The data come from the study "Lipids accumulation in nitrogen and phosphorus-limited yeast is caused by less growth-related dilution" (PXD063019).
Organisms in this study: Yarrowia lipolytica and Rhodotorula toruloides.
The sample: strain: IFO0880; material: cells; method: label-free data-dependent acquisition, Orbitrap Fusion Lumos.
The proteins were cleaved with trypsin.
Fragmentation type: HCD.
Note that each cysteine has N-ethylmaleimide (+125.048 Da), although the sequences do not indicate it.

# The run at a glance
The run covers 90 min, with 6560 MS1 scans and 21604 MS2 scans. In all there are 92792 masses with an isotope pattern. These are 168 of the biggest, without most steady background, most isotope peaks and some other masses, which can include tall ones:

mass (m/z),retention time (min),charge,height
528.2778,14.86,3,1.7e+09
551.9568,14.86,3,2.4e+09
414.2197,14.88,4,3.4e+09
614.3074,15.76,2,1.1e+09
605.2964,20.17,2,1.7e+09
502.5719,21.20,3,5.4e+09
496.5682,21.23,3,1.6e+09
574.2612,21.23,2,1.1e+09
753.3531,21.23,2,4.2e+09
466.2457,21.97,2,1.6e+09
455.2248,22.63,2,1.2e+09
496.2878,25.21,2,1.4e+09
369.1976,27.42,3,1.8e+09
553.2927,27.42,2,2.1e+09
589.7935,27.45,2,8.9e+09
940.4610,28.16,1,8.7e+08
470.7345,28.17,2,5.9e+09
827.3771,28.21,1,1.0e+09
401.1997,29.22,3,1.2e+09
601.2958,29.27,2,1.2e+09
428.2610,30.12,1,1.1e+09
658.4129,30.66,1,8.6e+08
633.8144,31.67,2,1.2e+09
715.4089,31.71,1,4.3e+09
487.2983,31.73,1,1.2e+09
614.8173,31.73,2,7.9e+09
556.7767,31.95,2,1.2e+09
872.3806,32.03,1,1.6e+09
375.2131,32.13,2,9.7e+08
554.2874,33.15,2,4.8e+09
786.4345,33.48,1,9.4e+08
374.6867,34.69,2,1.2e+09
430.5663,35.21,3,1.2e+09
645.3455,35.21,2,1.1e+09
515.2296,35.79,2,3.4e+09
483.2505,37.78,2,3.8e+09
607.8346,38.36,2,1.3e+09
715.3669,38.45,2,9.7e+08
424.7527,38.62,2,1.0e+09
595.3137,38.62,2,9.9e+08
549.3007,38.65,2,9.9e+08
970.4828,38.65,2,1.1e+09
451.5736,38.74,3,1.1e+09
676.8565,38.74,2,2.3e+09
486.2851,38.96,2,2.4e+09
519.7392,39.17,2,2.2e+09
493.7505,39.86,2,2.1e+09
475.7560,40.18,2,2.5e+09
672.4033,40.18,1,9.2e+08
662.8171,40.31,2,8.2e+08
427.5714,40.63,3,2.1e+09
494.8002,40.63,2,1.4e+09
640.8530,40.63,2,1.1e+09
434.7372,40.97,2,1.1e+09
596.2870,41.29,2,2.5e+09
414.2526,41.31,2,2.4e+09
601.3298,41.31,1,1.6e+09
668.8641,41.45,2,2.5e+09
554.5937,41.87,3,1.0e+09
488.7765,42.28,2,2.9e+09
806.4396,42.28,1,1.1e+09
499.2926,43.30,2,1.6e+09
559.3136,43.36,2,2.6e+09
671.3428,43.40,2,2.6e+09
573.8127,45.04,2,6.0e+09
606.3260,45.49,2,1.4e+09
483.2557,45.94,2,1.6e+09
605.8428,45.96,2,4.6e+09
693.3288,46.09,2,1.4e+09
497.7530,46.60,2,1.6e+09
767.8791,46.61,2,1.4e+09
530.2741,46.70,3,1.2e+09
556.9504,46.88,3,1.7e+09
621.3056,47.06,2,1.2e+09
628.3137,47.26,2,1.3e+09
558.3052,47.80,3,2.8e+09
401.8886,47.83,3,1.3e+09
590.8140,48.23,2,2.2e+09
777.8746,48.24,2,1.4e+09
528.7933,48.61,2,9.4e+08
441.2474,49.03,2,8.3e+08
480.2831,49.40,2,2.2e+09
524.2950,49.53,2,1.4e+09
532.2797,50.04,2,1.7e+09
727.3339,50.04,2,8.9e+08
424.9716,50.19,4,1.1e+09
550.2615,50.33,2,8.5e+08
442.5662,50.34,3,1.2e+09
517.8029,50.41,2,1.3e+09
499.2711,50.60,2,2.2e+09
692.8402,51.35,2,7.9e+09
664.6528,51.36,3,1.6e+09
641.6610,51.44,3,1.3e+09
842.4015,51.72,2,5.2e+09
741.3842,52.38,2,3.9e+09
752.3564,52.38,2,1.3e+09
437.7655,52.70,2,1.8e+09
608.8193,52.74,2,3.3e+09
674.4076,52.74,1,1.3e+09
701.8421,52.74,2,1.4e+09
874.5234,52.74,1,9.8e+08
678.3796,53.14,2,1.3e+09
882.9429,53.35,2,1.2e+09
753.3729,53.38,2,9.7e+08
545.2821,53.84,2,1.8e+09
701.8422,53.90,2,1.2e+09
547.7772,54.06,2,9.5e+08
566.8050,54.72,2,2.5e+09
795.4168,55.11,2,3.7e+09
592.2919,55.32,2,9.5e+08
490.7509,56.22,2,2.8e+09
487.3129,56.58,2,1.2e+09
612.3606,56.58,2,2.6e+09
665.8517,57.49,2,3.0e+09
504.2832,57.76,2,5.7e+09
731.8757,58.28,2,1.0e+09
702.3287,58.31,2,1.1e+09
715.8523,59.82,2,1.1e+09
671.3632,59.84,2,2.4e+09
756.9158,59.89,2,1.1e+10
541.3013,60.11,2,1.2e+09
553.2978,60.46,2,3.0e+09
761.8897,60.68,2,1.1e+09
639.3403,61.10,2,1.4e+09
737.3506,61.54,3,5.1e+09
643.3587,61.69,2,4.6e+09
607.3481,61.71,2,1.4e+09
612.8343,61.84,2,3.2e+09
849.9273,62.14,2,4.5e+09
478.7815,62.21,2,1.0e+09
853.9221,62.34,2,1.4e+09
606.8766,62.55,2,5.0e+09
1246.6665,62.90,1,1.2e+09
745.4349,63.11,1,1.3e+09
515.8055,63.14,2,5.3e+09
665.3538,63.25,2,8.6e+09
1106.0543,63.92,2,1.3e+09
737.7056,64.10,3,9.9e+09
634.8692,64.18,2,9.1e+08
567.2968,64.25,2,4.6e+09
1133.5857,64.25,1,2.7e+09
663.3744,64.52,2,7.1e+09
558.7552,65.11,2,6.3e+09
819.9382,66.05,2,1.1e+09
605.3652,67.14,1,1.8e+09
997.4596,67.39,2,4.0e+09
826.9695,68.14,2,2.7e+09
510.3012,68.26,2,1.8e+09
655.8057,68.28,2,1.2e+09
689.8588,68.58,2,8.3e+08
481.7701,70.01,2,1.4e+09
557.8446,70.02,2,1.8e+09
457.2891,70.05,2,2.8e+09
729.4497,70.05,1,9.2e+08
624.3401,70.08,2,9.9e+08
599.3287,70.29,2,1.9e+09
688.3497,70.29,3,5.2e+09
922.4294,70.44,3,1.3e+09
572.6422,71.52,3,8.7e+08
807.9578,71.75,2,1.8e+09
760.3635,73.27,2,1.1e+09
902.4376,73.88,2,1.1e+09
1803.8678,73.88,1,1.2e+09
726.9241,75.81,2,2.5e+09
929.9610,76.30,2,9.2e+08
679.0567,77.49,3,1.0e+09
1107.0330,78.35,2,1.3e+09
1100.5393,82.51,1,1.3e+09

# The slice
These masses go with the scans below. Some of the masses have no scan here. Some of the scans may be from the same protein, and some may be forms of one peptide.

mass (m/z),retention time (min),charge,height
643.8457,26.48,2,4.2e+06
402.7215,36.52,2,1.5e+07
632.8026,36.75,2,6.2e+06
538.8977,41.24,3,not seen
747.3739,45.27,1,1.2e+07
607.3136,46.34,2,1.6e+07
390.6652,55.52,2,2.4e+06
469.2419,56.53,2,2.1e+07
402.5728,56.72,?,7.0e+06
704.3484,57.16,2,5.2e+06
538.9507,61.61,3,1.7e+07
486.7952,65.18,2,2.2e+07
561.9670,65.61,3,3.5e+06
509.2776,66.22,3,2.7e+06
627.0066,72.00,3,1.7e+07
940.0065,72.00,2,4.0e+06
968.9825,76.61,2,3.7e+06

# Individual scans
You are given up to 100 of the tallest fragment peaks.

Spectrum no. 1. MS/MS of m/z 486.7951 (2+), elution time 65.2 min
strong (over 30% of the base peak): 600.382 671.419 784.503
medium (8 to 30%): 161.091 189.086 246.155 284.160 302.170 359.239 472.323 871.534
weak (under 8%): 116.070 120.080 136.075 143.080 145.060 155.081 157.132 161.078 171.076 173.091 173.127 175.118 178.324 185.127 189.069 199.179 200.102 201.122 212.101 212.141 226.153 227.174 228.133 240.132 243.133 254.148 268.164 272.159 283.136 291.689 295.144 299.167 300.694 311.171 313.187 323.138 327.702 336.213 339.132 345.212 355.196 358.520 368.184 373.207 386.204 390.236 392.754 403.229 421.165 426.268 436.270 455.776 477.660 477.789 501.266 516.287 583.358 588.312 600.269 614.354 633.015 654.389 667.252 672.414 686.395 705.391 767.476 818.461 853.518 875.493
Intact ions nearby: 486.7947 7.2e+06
Peptide matches: {"TSLAQLLAR": "high"}
Assignments: [(157.132, "internal LA-CO"), (161.091, "a2"), (171.076, "b2-H2O"), (173.127, "internal SL-CO"), (175.118, "y1"), (185.127, "internal LA"), (189.086, "b2"), (199.179, "internal LL-CO"), (200.102, "internal AQ"), (201.122, "internal SL"), (227.174, "internal LL"), (246.155, "y2"), (254.148, "internal SLA-H2O"), (272.159, "internal SLA"), (284.160, "b3-H2O"), (300.694, "y5²⁺"), (302.170, "b3"), (313.187, "internal LAQ"), (327.702, "y6-NH3²⁺"), (336.213, "y6²⁺"), (345.212, "a4"), (355.196, "b4-H2O"), (359.239, "y3"), (373.207, "b4"), (392.754, "y7²⁺"), (426.268, "internal LAQL"), (436.270, "y8²⁺"), (472.323, "y4"), (477.789, "prec-H2O²⁺"), (501.266, "b5"), (583.358, "y5-NH3"), (600.382, "y5"), (614.354, "b6"), (654.389, "y6-NH3"), (671.419, "y6"), (767.476, "y7-NH3"), (784.503, "y7"), (853.518, "y8-H2O"), (871.534, "y8")]

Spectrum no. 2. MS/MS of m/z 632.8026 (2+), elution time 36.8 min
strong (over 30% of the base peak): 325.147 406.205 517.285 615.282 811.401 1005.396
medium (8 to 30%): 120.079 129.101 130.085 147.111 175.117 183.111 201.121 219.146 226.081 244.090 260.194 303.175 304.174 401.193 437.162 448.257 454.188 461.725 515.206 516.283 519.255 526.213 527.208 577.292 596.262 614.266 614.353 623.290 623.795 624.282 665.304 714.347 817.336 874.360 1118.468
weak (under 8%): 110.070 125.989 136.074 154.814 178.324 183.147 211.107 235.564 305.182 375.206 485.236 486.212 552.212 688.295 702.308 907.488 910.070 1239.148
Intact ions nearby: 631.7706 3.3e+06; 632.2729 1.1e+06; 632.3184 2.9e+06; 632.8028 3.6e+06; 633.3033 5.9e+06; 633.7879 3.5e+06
Peptide matches: {"[Gln->pyro-Glu]-QVNEPHEGMIK": "high"}
Assignments: [(110.070, "immonium H"), (129.101, "y1-H2O"), (130.085, "y1-NH3"), (147.111, "y1"), (183.111, "a2"), (211.107, "b2"), (226.081, "internal NE-H2O"), (244.090, "internal NE"), (260.194, "y2"), (325.147, "b3"), (406.205, "y7²⁺"), (437.162, "b4-NH3"), (448.257, "y4"), (454.188, "b4"), (461.725, "y8-H2O²⁺"), (577.292, "y5"), (623.795, "prec-H2O²⁺"), (624.282, "prec-NH3²⁺"), (688.295, "b6"), (714.347, "y6"), (811.401, "y7"), (817.336, "b7"), (874.360, "b8"), (1005.396, "b9"), (1118.468, "b10")]

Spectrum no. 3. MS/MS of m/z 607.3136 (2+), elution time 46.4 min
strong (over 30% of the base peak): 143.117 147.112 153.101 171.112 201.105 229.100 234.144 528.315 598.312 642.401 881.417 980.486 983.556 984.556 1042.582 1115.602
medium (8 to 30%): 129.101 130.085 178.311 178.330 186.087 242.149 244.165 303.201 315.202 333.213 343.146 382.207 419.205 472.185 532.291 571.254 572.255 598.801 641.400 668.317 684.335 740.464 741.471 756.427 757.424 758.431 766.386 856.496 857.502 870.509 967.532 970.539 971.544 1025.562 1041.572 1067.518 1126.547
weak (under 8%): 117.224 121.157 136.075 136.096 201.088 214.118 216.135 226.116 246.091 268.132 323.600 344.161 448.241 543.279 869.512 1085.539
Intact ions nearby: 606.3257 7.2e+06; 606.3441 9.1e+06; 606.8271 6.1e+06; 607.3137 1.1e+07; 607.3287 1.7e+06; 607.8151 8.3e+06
Peptide matches: {"RFDIYADVSK": "high"}
Assignments: [(129.101, "y1-H2O"), (130.085, "y1-NH3"), (136.075, "immonium Y"), (147.112, "y1"), (216.135, "y2-H2O"), (234.144, "y2"), (315.202, "y3-H2O"), (333.213, "y3"), (419.205, "b3"), (448.241, "y4"), (532.291, "b4"), (598.312, "prec-H2O²⁺"), (598.801, "prec-NH3²⁺"), (766.386, "b6"), (881.417, "b7"), (980.486, "b8"), (1067.518, "b9")]

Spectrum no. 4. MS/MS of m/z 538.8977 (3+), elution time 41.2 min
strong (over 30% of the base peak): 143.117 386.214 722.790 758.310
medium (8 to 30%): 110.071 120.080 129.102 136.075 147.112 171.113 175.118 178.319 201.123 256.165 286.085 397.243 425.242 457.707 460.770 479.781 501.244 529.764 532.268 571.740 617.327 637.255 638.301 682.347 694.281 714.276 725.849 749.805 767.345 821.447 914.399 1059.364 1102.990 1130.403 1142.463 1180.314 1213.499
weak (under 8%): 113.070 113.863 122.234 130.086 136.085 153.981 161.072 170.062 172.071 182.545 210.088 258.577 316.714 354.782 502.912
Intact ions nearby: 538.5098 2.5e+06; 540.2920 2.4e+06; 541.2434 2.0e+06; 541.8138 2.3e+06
Peptide matches: {"VAGNMCFEHDPNR": "high"}
Assignments: [(110.071, "immonium H"), (120.080, "immonium F"), (143.117, "a2"), (171.113, "b2"), (172.071, "internal GN"), (175.118, "y1"), (386.214, "y3"), (457.707, "y7²⁺"), (501.244, "y4"), (571.740, "y8²⁺"), (637.255, "y9²⁺"), (638.301, "y5"), (694.281, "y10²⁺"), (714.276, "y11-NH3²⁺"), (722.790, "y11²⁺"), (749.805, "y12-NH3²⁺"), (758.310, "y12²⁺"), (767.345, "y6"), (914.399, "y7"), (1142.463, "y8")]

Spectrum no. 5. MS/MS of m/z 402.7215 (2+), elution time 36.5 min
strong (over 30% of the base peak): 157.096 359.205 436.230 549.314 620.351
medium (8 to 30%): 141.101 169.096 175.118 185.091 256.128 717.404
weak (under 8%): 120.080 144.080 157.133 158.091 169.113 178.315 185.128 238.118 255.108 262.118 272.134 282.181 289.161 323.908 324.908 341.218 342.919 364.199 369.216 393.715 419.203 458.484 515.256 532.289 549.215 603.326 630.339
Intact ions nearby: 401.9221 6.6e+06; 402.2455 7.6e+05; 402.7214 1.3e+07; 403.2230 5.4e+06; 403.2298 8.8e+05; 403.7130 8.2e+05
Peptide matches: {"SPALFNR": "high"}
Assignments: [(120.080, "immonium F"), (141.101, "internal PA-CO"), (157.096, "a2"), (157.133, "internal AL-CO"), (158.091, "y1-NH3"), (169.096, "internal PA"), (175.118, "y1"), (185.091, "b2"), (185.128, "internal AL"), (238.118, "b3-H2O"), (256.128, "b3"), (262.118, "internal FN"), (272.134, "y2-NH3"), (282.181, "internal PAL"), (289.161, "y2"), (341.218, "a4"), (359.205, "y6²⁺"), (369.216, "b4"), (393.715, "prec-H2O²⁺"), (419.203, "y3-NH3"), (436.230, "y3"), (532.289, "y4-NH3"), (549.314, "y4"), (603.326, "y5-NH3"), (620.351, "y5"), (717.404, "y6")]

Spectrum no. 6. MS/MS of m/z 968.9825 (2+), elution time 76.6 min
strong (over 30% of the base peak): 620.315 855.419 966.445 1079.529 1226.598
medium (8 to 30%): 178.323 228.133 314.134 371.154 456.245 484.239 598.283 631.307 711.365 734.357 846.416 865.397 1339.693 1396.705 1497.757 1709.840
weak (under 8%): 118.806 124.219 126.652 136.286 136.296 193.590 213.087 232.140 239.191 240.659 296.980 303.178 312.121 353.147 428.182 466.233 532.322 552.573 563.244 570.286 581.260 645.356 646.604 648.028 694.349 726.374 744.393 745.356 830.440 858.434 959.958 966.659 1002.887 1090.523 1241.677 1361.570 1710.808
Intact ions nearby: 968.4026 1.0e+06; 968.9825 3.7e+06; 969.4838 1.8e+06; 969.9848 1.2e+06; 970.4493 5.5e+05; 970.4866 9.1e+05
Peptide matches: {"INPDTGIFITMNPGYAGR": "high"}
Assignments: [(213.087, "internal PD"), (228.133, "b2"), (232.140, "y2"), (303.178, "y3"), (314.134, "internal PDT"), (371.154, "internal PDTG"), (484.239, "internal PDTGI"), (570.286, "a6"), (581.260, "b6-NH3"), (598.283, "b6"), (620.315, "y6"), (631.307, "internal PDTGIF"), (711.365, "b7"), (734.357, "y7"), (830.440, "a8"), (846.416, "y16-H2O²⁺"), (855.419, "y16²⁺"), (858.434, "b8"), (865.397, "y8"), (966.445, "y9"), (1079.529, "y10"), (1226.598, "y11"), (1339.693, "y12"), (1396.705, "y13"), (1497.757, "y14"), (1709.840, "y16")]

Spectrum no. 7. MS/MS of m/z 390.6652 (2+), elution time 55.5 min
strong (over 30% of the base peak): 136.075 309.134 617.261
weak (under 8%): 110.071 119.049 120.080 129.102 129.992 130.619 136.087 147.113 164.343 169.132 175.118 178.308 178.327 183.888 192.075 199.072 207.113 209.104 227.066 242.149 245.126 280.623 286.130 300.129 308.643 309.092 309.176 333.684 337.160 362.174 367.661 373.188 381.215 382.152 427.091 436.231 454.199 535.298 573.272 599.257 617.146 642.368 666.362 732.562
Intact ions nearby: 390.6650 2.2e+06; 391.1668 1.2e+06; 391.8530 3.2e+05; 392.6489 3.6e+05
Peptide matches: no peptide assigned

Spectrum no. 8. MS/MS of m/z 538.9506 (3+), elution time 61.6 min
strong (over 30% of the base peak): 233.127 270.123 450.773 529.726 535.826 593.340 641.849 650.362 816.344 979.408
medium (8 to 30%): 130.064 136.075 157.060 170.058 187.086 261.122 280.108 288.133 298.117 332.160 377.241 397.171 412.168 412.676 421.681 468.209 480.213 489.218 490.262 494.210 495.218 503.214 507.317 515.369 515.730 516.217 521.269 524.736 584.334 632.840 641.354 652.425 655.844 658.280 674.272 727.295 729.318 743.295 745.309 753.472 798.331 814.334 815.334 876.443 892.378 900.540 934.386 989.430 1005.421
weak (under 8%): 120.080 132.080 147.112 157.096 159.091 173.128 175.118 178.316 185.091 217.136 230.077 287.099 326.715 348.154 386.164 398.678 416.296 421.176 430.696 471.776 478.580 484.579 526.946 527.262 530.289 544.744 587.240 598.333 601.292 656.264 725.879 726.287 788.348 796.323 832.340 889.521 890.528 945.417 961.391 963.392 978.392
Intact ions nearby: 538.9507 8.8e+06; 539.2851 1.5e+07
Peptide matches: {"EWNDGLFTHVLRK": "high"}
Assignments: [(120.080, "immonium F"), (147.112, "y1"), (159.091, "immonium W"), (287.099, "internal NDG"), (288.133, "a2"), (298.117, "b2-H2O"), (326.715, "y5²⁺"), (377.241, "y6²⁺"), (416.296, "y3"), (450.773, "y7²⁺"), (507.317, "y8²⁺"), (515.369, "y4"), (535.826, "y9²⁺"), (584.334, "y10-H2O²⁺"), (593.340, "y10²⁺"), (641.354, "y11-H2O²⁺"), (641.849, "y11-NH3²⁺"), (650.362, "y11²⁺"), (652.425, "y5"), (753.472, "y6"), (900.540, "y7"), (945.417, "b8-H2O")]

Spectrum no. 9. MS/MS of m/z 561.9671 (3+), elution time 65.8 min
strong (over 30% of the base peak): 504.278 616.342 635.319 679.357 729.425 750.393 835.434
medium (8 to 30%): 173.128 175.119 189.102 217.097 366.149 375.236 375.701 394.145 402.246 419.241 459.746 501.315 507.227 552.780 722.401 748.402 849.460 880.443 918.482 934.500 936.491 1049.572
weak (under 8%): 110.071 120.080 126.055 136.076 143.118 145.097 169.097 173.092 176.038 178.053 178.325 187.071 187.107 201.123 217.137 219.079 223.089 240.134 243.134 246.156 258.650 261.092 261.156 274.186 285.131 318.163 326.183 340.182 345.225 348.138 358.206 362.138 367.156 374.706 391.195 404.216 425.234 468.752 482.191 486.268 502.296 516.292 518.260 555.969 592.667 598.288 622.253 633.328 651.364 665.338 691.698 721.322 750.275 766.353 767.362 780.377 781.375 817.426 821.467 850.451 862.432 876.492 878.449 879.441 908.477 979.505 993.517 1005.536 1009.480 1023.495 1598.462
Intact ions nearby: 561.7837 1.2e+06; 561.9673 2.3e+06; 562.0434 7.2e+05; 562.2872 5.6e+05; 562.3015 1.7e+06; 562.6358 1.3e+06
Peptide matches: {"RVYPYAVSLMETVR": "high"}
Assignments: [(120.080, "b2-NH3²⁺"), (136.076, "immonium Y"), (169.097, "internal VS-H2O"), (173.128, "internal SL-CO"), (175.119, "y1"), (187.107, "internal VS"), (201.123, "internal SL"), (258.650, "b4²⁺"), (261.092, "internal ME"), (274.186, "y2"), (318.163, "y5²⁺"), (340.182, "b5²⁺"), (358.206, "y3-NH3"), (362.138, "internal MET"), (374.706, "y6²⁺"), (375.236, "y3"), (375.701, "b6²⁺"), (419.241, "b3"), (425.234, "b7²⁺"), (459.746, "b8-H2O²⁺"), (468.752, "b8²⁺"), (486.268, "y4-H2O"), (504.278, "y4"), (516.292, "b4"), (518.260, "internal PYAVS"), (555.969, "prec-H2O³⁺"), (633.328, "y11²⁺"), (635.319, "y5"), (651.364, "a5"), (679.357, "b5"), (722.401, "a6"), (748.402, "y6"), (750.393, "b6"), (817.426, "y7-H2O"), (821.467, "a7"), (835.434, "y7"), (849.460, "b7"), (918.482, "b8-H2O"), (934.500, "y8"), (936.491, "b8"), (1005.536, "y9"), (1049.572, "b9")]

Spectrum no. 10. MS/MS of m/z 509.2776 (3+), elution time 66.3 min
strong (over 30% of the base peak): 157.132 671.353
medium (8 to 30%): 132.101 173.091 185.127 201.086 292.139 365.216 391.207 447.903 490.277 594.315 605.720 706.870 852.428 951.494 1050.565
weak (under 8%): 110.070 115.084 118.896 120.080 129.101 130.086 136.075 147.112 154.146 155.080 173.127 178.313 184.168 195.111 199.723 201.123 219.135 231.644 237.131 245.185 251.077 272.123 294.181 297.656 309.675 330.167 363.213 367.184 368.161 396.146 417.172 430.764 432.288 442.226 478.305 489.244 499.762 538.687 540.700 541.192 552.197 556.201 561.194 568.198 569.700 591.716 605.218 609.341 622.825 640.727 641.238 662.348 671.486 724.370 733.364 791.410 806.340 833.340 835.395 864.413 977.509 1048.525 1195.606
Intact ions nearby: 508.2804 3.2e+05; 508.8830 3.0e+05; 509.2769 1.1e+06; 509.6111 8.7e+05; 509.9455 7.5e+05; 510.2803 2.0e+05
Peptide matches: {"LAPGHVVQDMIAFK": "high"}
Assignments: [(110.070, "immonium H"), (120.080, "immonium F"), (129.101, "y1-H2O"), (130.086, "y1-NH3"), (147.112, "y1"), (155.080, "internal PG"), (157.132, "a2"), (185.127, "b2"), (292.139, "internal PGH"), (294.181, "y2"), (365.216, "y3"), (391.207, "internal PGHV"), (442.226, "internal VVQD"), (447.903, "y12³⁺"), (478.305, "y4"), (490.277, "internal PGHVV"), (594.315, "y10²⁺"), (609.341, "y5"), (622.825, "y11²⁺"), (662.348, "y12-H2O²⁺"), (671.353, "y12²⁺"), (706.870, "y13²⁺"), (724.370, "y6"), (835.395, "y7-NH3"), (852.428, "y7"), (951.494, "y8"), (1048.525, "b10"), (1050.565, "y9")]

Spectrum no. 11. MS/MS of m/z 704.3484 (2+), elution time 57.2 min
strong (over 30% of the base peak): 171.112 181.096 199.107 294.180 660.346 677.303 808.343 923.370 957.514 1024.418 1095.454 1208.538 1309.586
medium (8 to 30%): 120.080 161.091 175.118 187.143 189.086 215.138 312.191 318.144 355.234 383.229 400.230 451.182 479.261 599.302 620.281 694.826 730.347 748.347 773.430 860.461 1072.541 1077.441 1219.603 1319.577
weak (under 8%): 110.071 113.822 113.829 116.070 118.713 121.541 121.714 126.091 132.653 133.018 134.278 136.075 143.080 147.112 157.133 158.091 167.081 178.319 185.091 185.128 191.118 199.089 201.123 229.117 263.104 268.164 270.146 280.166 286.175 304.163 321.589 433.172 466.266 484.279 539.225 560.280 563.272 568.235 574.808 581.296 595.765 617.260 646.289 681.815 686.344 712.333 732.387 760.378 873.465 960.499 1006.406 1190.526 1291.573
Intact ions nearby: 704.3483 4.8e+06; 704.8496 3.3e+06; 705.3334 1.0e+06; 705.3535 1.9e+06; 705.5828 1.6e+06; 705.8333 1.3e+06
Peptide matches: {"STFDPSLPYPQR": "high"}
Assignments: [(120.080, "immonium F"), (136.075, "immonium Y"), (158.091, "y1-NH3"), (161.091, "a2"), (175.118, "y1"), (189.086, "b2"), (318.144, "b3-H2O"), (400.230, "y3"), (433.172, "b4-H2O"), (451.182, "b4"), (479.261, "y8²⁺"), (617.260, "b6-H2O"), (660.346, "y5"), (730.347, "b7-H2O"), (748.347, "b7"), (773.430, "y6"), (860.461, "y7"), (957.514, "y8"), (1072.541, "y9"), (1219.603, "y10")]

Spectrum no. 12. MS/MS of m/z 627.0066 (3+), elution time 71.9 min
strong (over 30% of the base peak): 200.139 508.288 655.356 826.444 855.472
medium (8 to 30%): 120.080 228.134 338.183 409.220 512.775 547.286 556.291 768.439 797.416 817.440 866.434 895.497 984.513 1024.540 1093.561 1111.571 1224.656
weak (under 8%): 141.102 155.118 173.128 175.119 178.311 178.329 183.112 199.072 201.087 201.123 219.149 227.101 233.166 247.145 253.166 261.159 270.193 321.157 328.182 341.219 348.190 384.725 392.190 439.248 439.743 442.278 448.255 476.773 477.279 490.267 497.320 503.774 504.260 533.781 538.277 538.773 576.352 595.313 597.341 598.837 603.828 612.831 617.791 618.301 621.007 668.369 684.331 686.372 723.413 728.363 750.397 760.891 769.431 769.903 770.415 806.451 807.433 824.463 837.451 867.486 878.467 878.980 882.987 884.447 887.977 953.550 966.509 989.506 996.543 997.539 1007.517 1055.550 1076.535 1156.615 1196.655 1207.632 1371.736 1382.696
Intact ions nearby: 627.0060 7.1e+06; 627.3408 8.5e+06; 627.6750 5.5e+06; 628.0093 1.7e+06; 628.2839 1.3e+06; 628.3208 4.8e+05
Peptide matches: {"NILRPETAESLFVAYR": "high"}
Assignments: [(120.080, "immonium F"), (173.128, "internal SL-CO"), (175.119, "y1"), (183.112, "internal SL-H2O"), (200.139, "a2"), (201.087, "internal AE"), (201.123, "internal SL"), (219.149, "internal FV-CO"), (227.101, "internal PE"), (228.134, "b2"), (233.166, "internal LF-CO"), (247.145, "internal FV"), (261.159, "internal LF"), (270.193, "internal LR"), (321.157, "y2-NH3"), (328.182, "y5²⁺"), (338.183, "y2"), (341.219, "b3"), (348.190, "internal SLF"), (384.725, "y6²⁺"), (392.190, "y3-NH3"), (409.220, "y3"), (439.248, "b8-H2O²⁺"), (439.743, "b8-NH3²⁺"), (448.255, "b8²⁺"), (497.320, "b4"), (503.774, "b9-H2O²⁺"), (504.260, "b9-NH3²⁺"), (508.288, "y4"), (512.775, "b9²⁺"), (547.286, "b10-H2O²⁺"), (556.291, "b10²⁺"), (603.828, "b11-H2O²⁺"), (612.831, "b11²⁺"), (621.007, "prec-H2O³⁺"), (655.356, "y5"), (686.372, "b12²⁺"), (723.413, "b6"), (760.891, "y13-H2O²⁺"), (768.439, "y6"), (769.903, "y13²⁺"), (806.451, "b7-H2O"), (807.433, "b7-NH3"), (817.440, "y14-H2O²⁺"), (824.463, "b7"), (826.444, "y14²⁺"), (855.472, "y7"), (878.467, "b8-NH3"), (882.987, "y15²⁺"), (895.497, "b8"), (966.509, "y8-H2O"), (984.513, "y8"), (996.543, "a9"), (1007.517, "b9-NH3"), (1024.540, "b9"), (1055.550, "y9"), (1093.561, "b10-H2O"), (1111.571, "b10"), (1207.632, "b11-NH3"), (1224.656, "b11"), (1371.736, "b12"), (1382.696, "y12")]

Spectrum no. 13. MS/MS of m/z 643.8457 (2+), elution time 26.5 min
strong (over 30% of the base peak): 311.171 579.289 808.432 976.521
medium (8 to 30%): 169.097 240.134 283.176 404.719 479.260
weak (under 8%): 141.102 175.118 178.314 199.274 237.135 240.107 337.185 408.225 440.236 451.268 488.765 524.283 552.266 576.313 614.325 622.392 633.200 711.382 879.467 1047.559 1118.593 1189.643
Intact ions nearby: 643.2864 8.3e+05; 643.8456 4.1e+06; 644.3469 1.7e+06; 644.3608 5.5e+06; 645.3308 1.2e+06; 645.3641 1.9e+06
Peptide matches: {"PAAAPAPPPSSAPR": "high"}
Assignments: [(141.102, "a2"), (169.097, "b2"), (175.118, "y1"), (240.134, "b3"), (283.176, "a4"), (311.171, "b4"), (337.185, "internal APAP"), (404.719, "y8²⁺"), (408.225, "b5"), (440.236, "y9²⁺"), (451.268, "a6"), (479.260, "b6"), (488.765, "y10²⁺"), (524.283, "y11²⁺"), (576.313, "b7"), (614.325, "y6"), (711.382, "y7"), (808.432, "y8"), (879.467, "y9"), (976.521, "y10"), (1047.559, "y11"), (1118.593, "y12"), (1189.643, "y13")]

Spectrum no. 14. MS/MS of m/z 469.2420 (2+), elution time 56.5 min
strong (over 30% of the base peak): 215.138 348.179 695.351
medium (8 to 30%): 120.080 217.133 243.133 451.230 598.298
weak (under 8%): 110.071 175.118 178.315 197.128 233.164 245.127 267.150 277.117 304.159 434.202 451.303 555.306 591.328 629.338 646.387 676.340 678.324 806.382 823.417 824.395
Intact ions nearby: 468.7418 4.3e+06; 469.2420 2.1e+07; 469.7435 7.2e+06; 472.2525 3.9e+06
Peptide matches: {"LEPFFER": "high"}
Assignments: [(120.080, "immonium F"), (175.118, "y1"), (215.138, "a2"), (217.133, "internal PF-CO"), (243.133, "b2"), (245.127, "internal PF"), (277.117, "internal FE"), (304.159, "y2"), (348.179, "y5²⁺"), (434.202, "y3-NH3"), (451.230, "y3"), (598.298, "y4"), (678.324, "y5-NH3"), (695.351, "y5"), (806.382, "y6-H2O"), (824.395, "y6")]

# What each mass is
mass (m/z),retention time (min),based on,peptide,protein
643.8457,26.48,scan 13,PAAAPAPPPSSAPR,"alpha-1,2-Mannosidase (A0A2T0AIP5)"
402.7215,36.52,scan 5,SPALFNR,"Dynein heavy chain, cytoplasmic (A0A0K3CAS4)"
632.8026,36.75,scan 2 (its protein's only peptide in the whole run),[Gln->pyro-Glu]-QVNEPHEGMIK,BY PROTMAP: gi|472583675|gb|EMS21299.1| oxoglutarate/iron-dependent oxygenase [Rhodosporidium toruloides NP11] gi|647403281|emb|CDR49423.1| RHTO0S26e01442g1_1 [Rhodosporidium toruloides] (A0A0K3C9W0) (rests on one peptide)
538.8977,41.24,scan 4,VAGNMCFEHDPNR,GTP binding protein (A0A2T0AE97)
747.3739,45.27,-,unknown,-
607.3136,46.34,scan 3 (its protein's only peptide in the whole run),RFDIYADVSK,FGENESH: predicted gene_6.393 protein (A0A0K3CGF0) (rests on one peptide)
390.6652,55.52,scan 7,unknown,-
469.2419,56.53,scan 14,LEPFFER,"Dynein heavy chain, cytoplasmic (A0A0K3CAS4)"
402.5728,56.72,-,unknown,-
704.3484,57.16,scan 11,STFDPSLPYPQR,GTP binding protein (A0A2T0AE97)
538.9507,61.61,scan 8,EWNDGLFTHVLRK,"Dynein heavy chain, cytoplasmic (A0A0K3CAS4)"
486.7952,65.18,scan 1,TSLAQLLAR,"Dynein heavy chain, cytoplasmic (A0A0K3CAS4)"
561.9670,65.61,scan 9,RVYPYAVSLMETVR,"Dynein heavy chain, cytoplasmic (A0A0K3CAS4)"
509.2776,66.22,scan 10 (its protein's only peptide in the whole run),LAPGHVVQDMIAFK,Sodium/hydrogen exchanger (A0A0K3CNS7) (rests on one peptide)
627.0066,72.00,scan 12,NILRPETAESLFVAYR,"alpha-1,2-Mannosidase (A0A2T0AIP5)"
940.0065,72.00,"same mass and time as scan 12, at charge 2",NILRPETAESLFVAYR,"alpha-1,2-Mannosidase (A0A2T0AIP5)"
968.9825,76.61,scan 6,INPDTGIFITMNPGYAGR,"Dynein heavy chain, cytoplasmic (A0A0K3CAS4)"

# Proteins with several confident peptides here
- Scans 1, 5, 6, 8, 9 and 14: 6 peptides of Dynein heavy chain, cytoplasmic (FGENESH: predicted gene_1.107, A0A0K3CAS4). These scans cover residues 803-816, 1763-1771, 2049-2066, 2300-2312, 2447-2453 and 3102-3108 of its 4364 residues.
- Scans 4 and 11: 2 peptides of GTP binding protein (AAT19DRAFT_13351, A0A2T0AE97). These scans cover residues 98-110 and 312-323 of its 784 residues.
- Scans 12 and 13: 2 peptides of alpha-1,2-Mannosidase (AAT19DRAFT_8932, A0A2T0AIP5). These scans cover residues 13-26 and 470-485 of its 576 residues.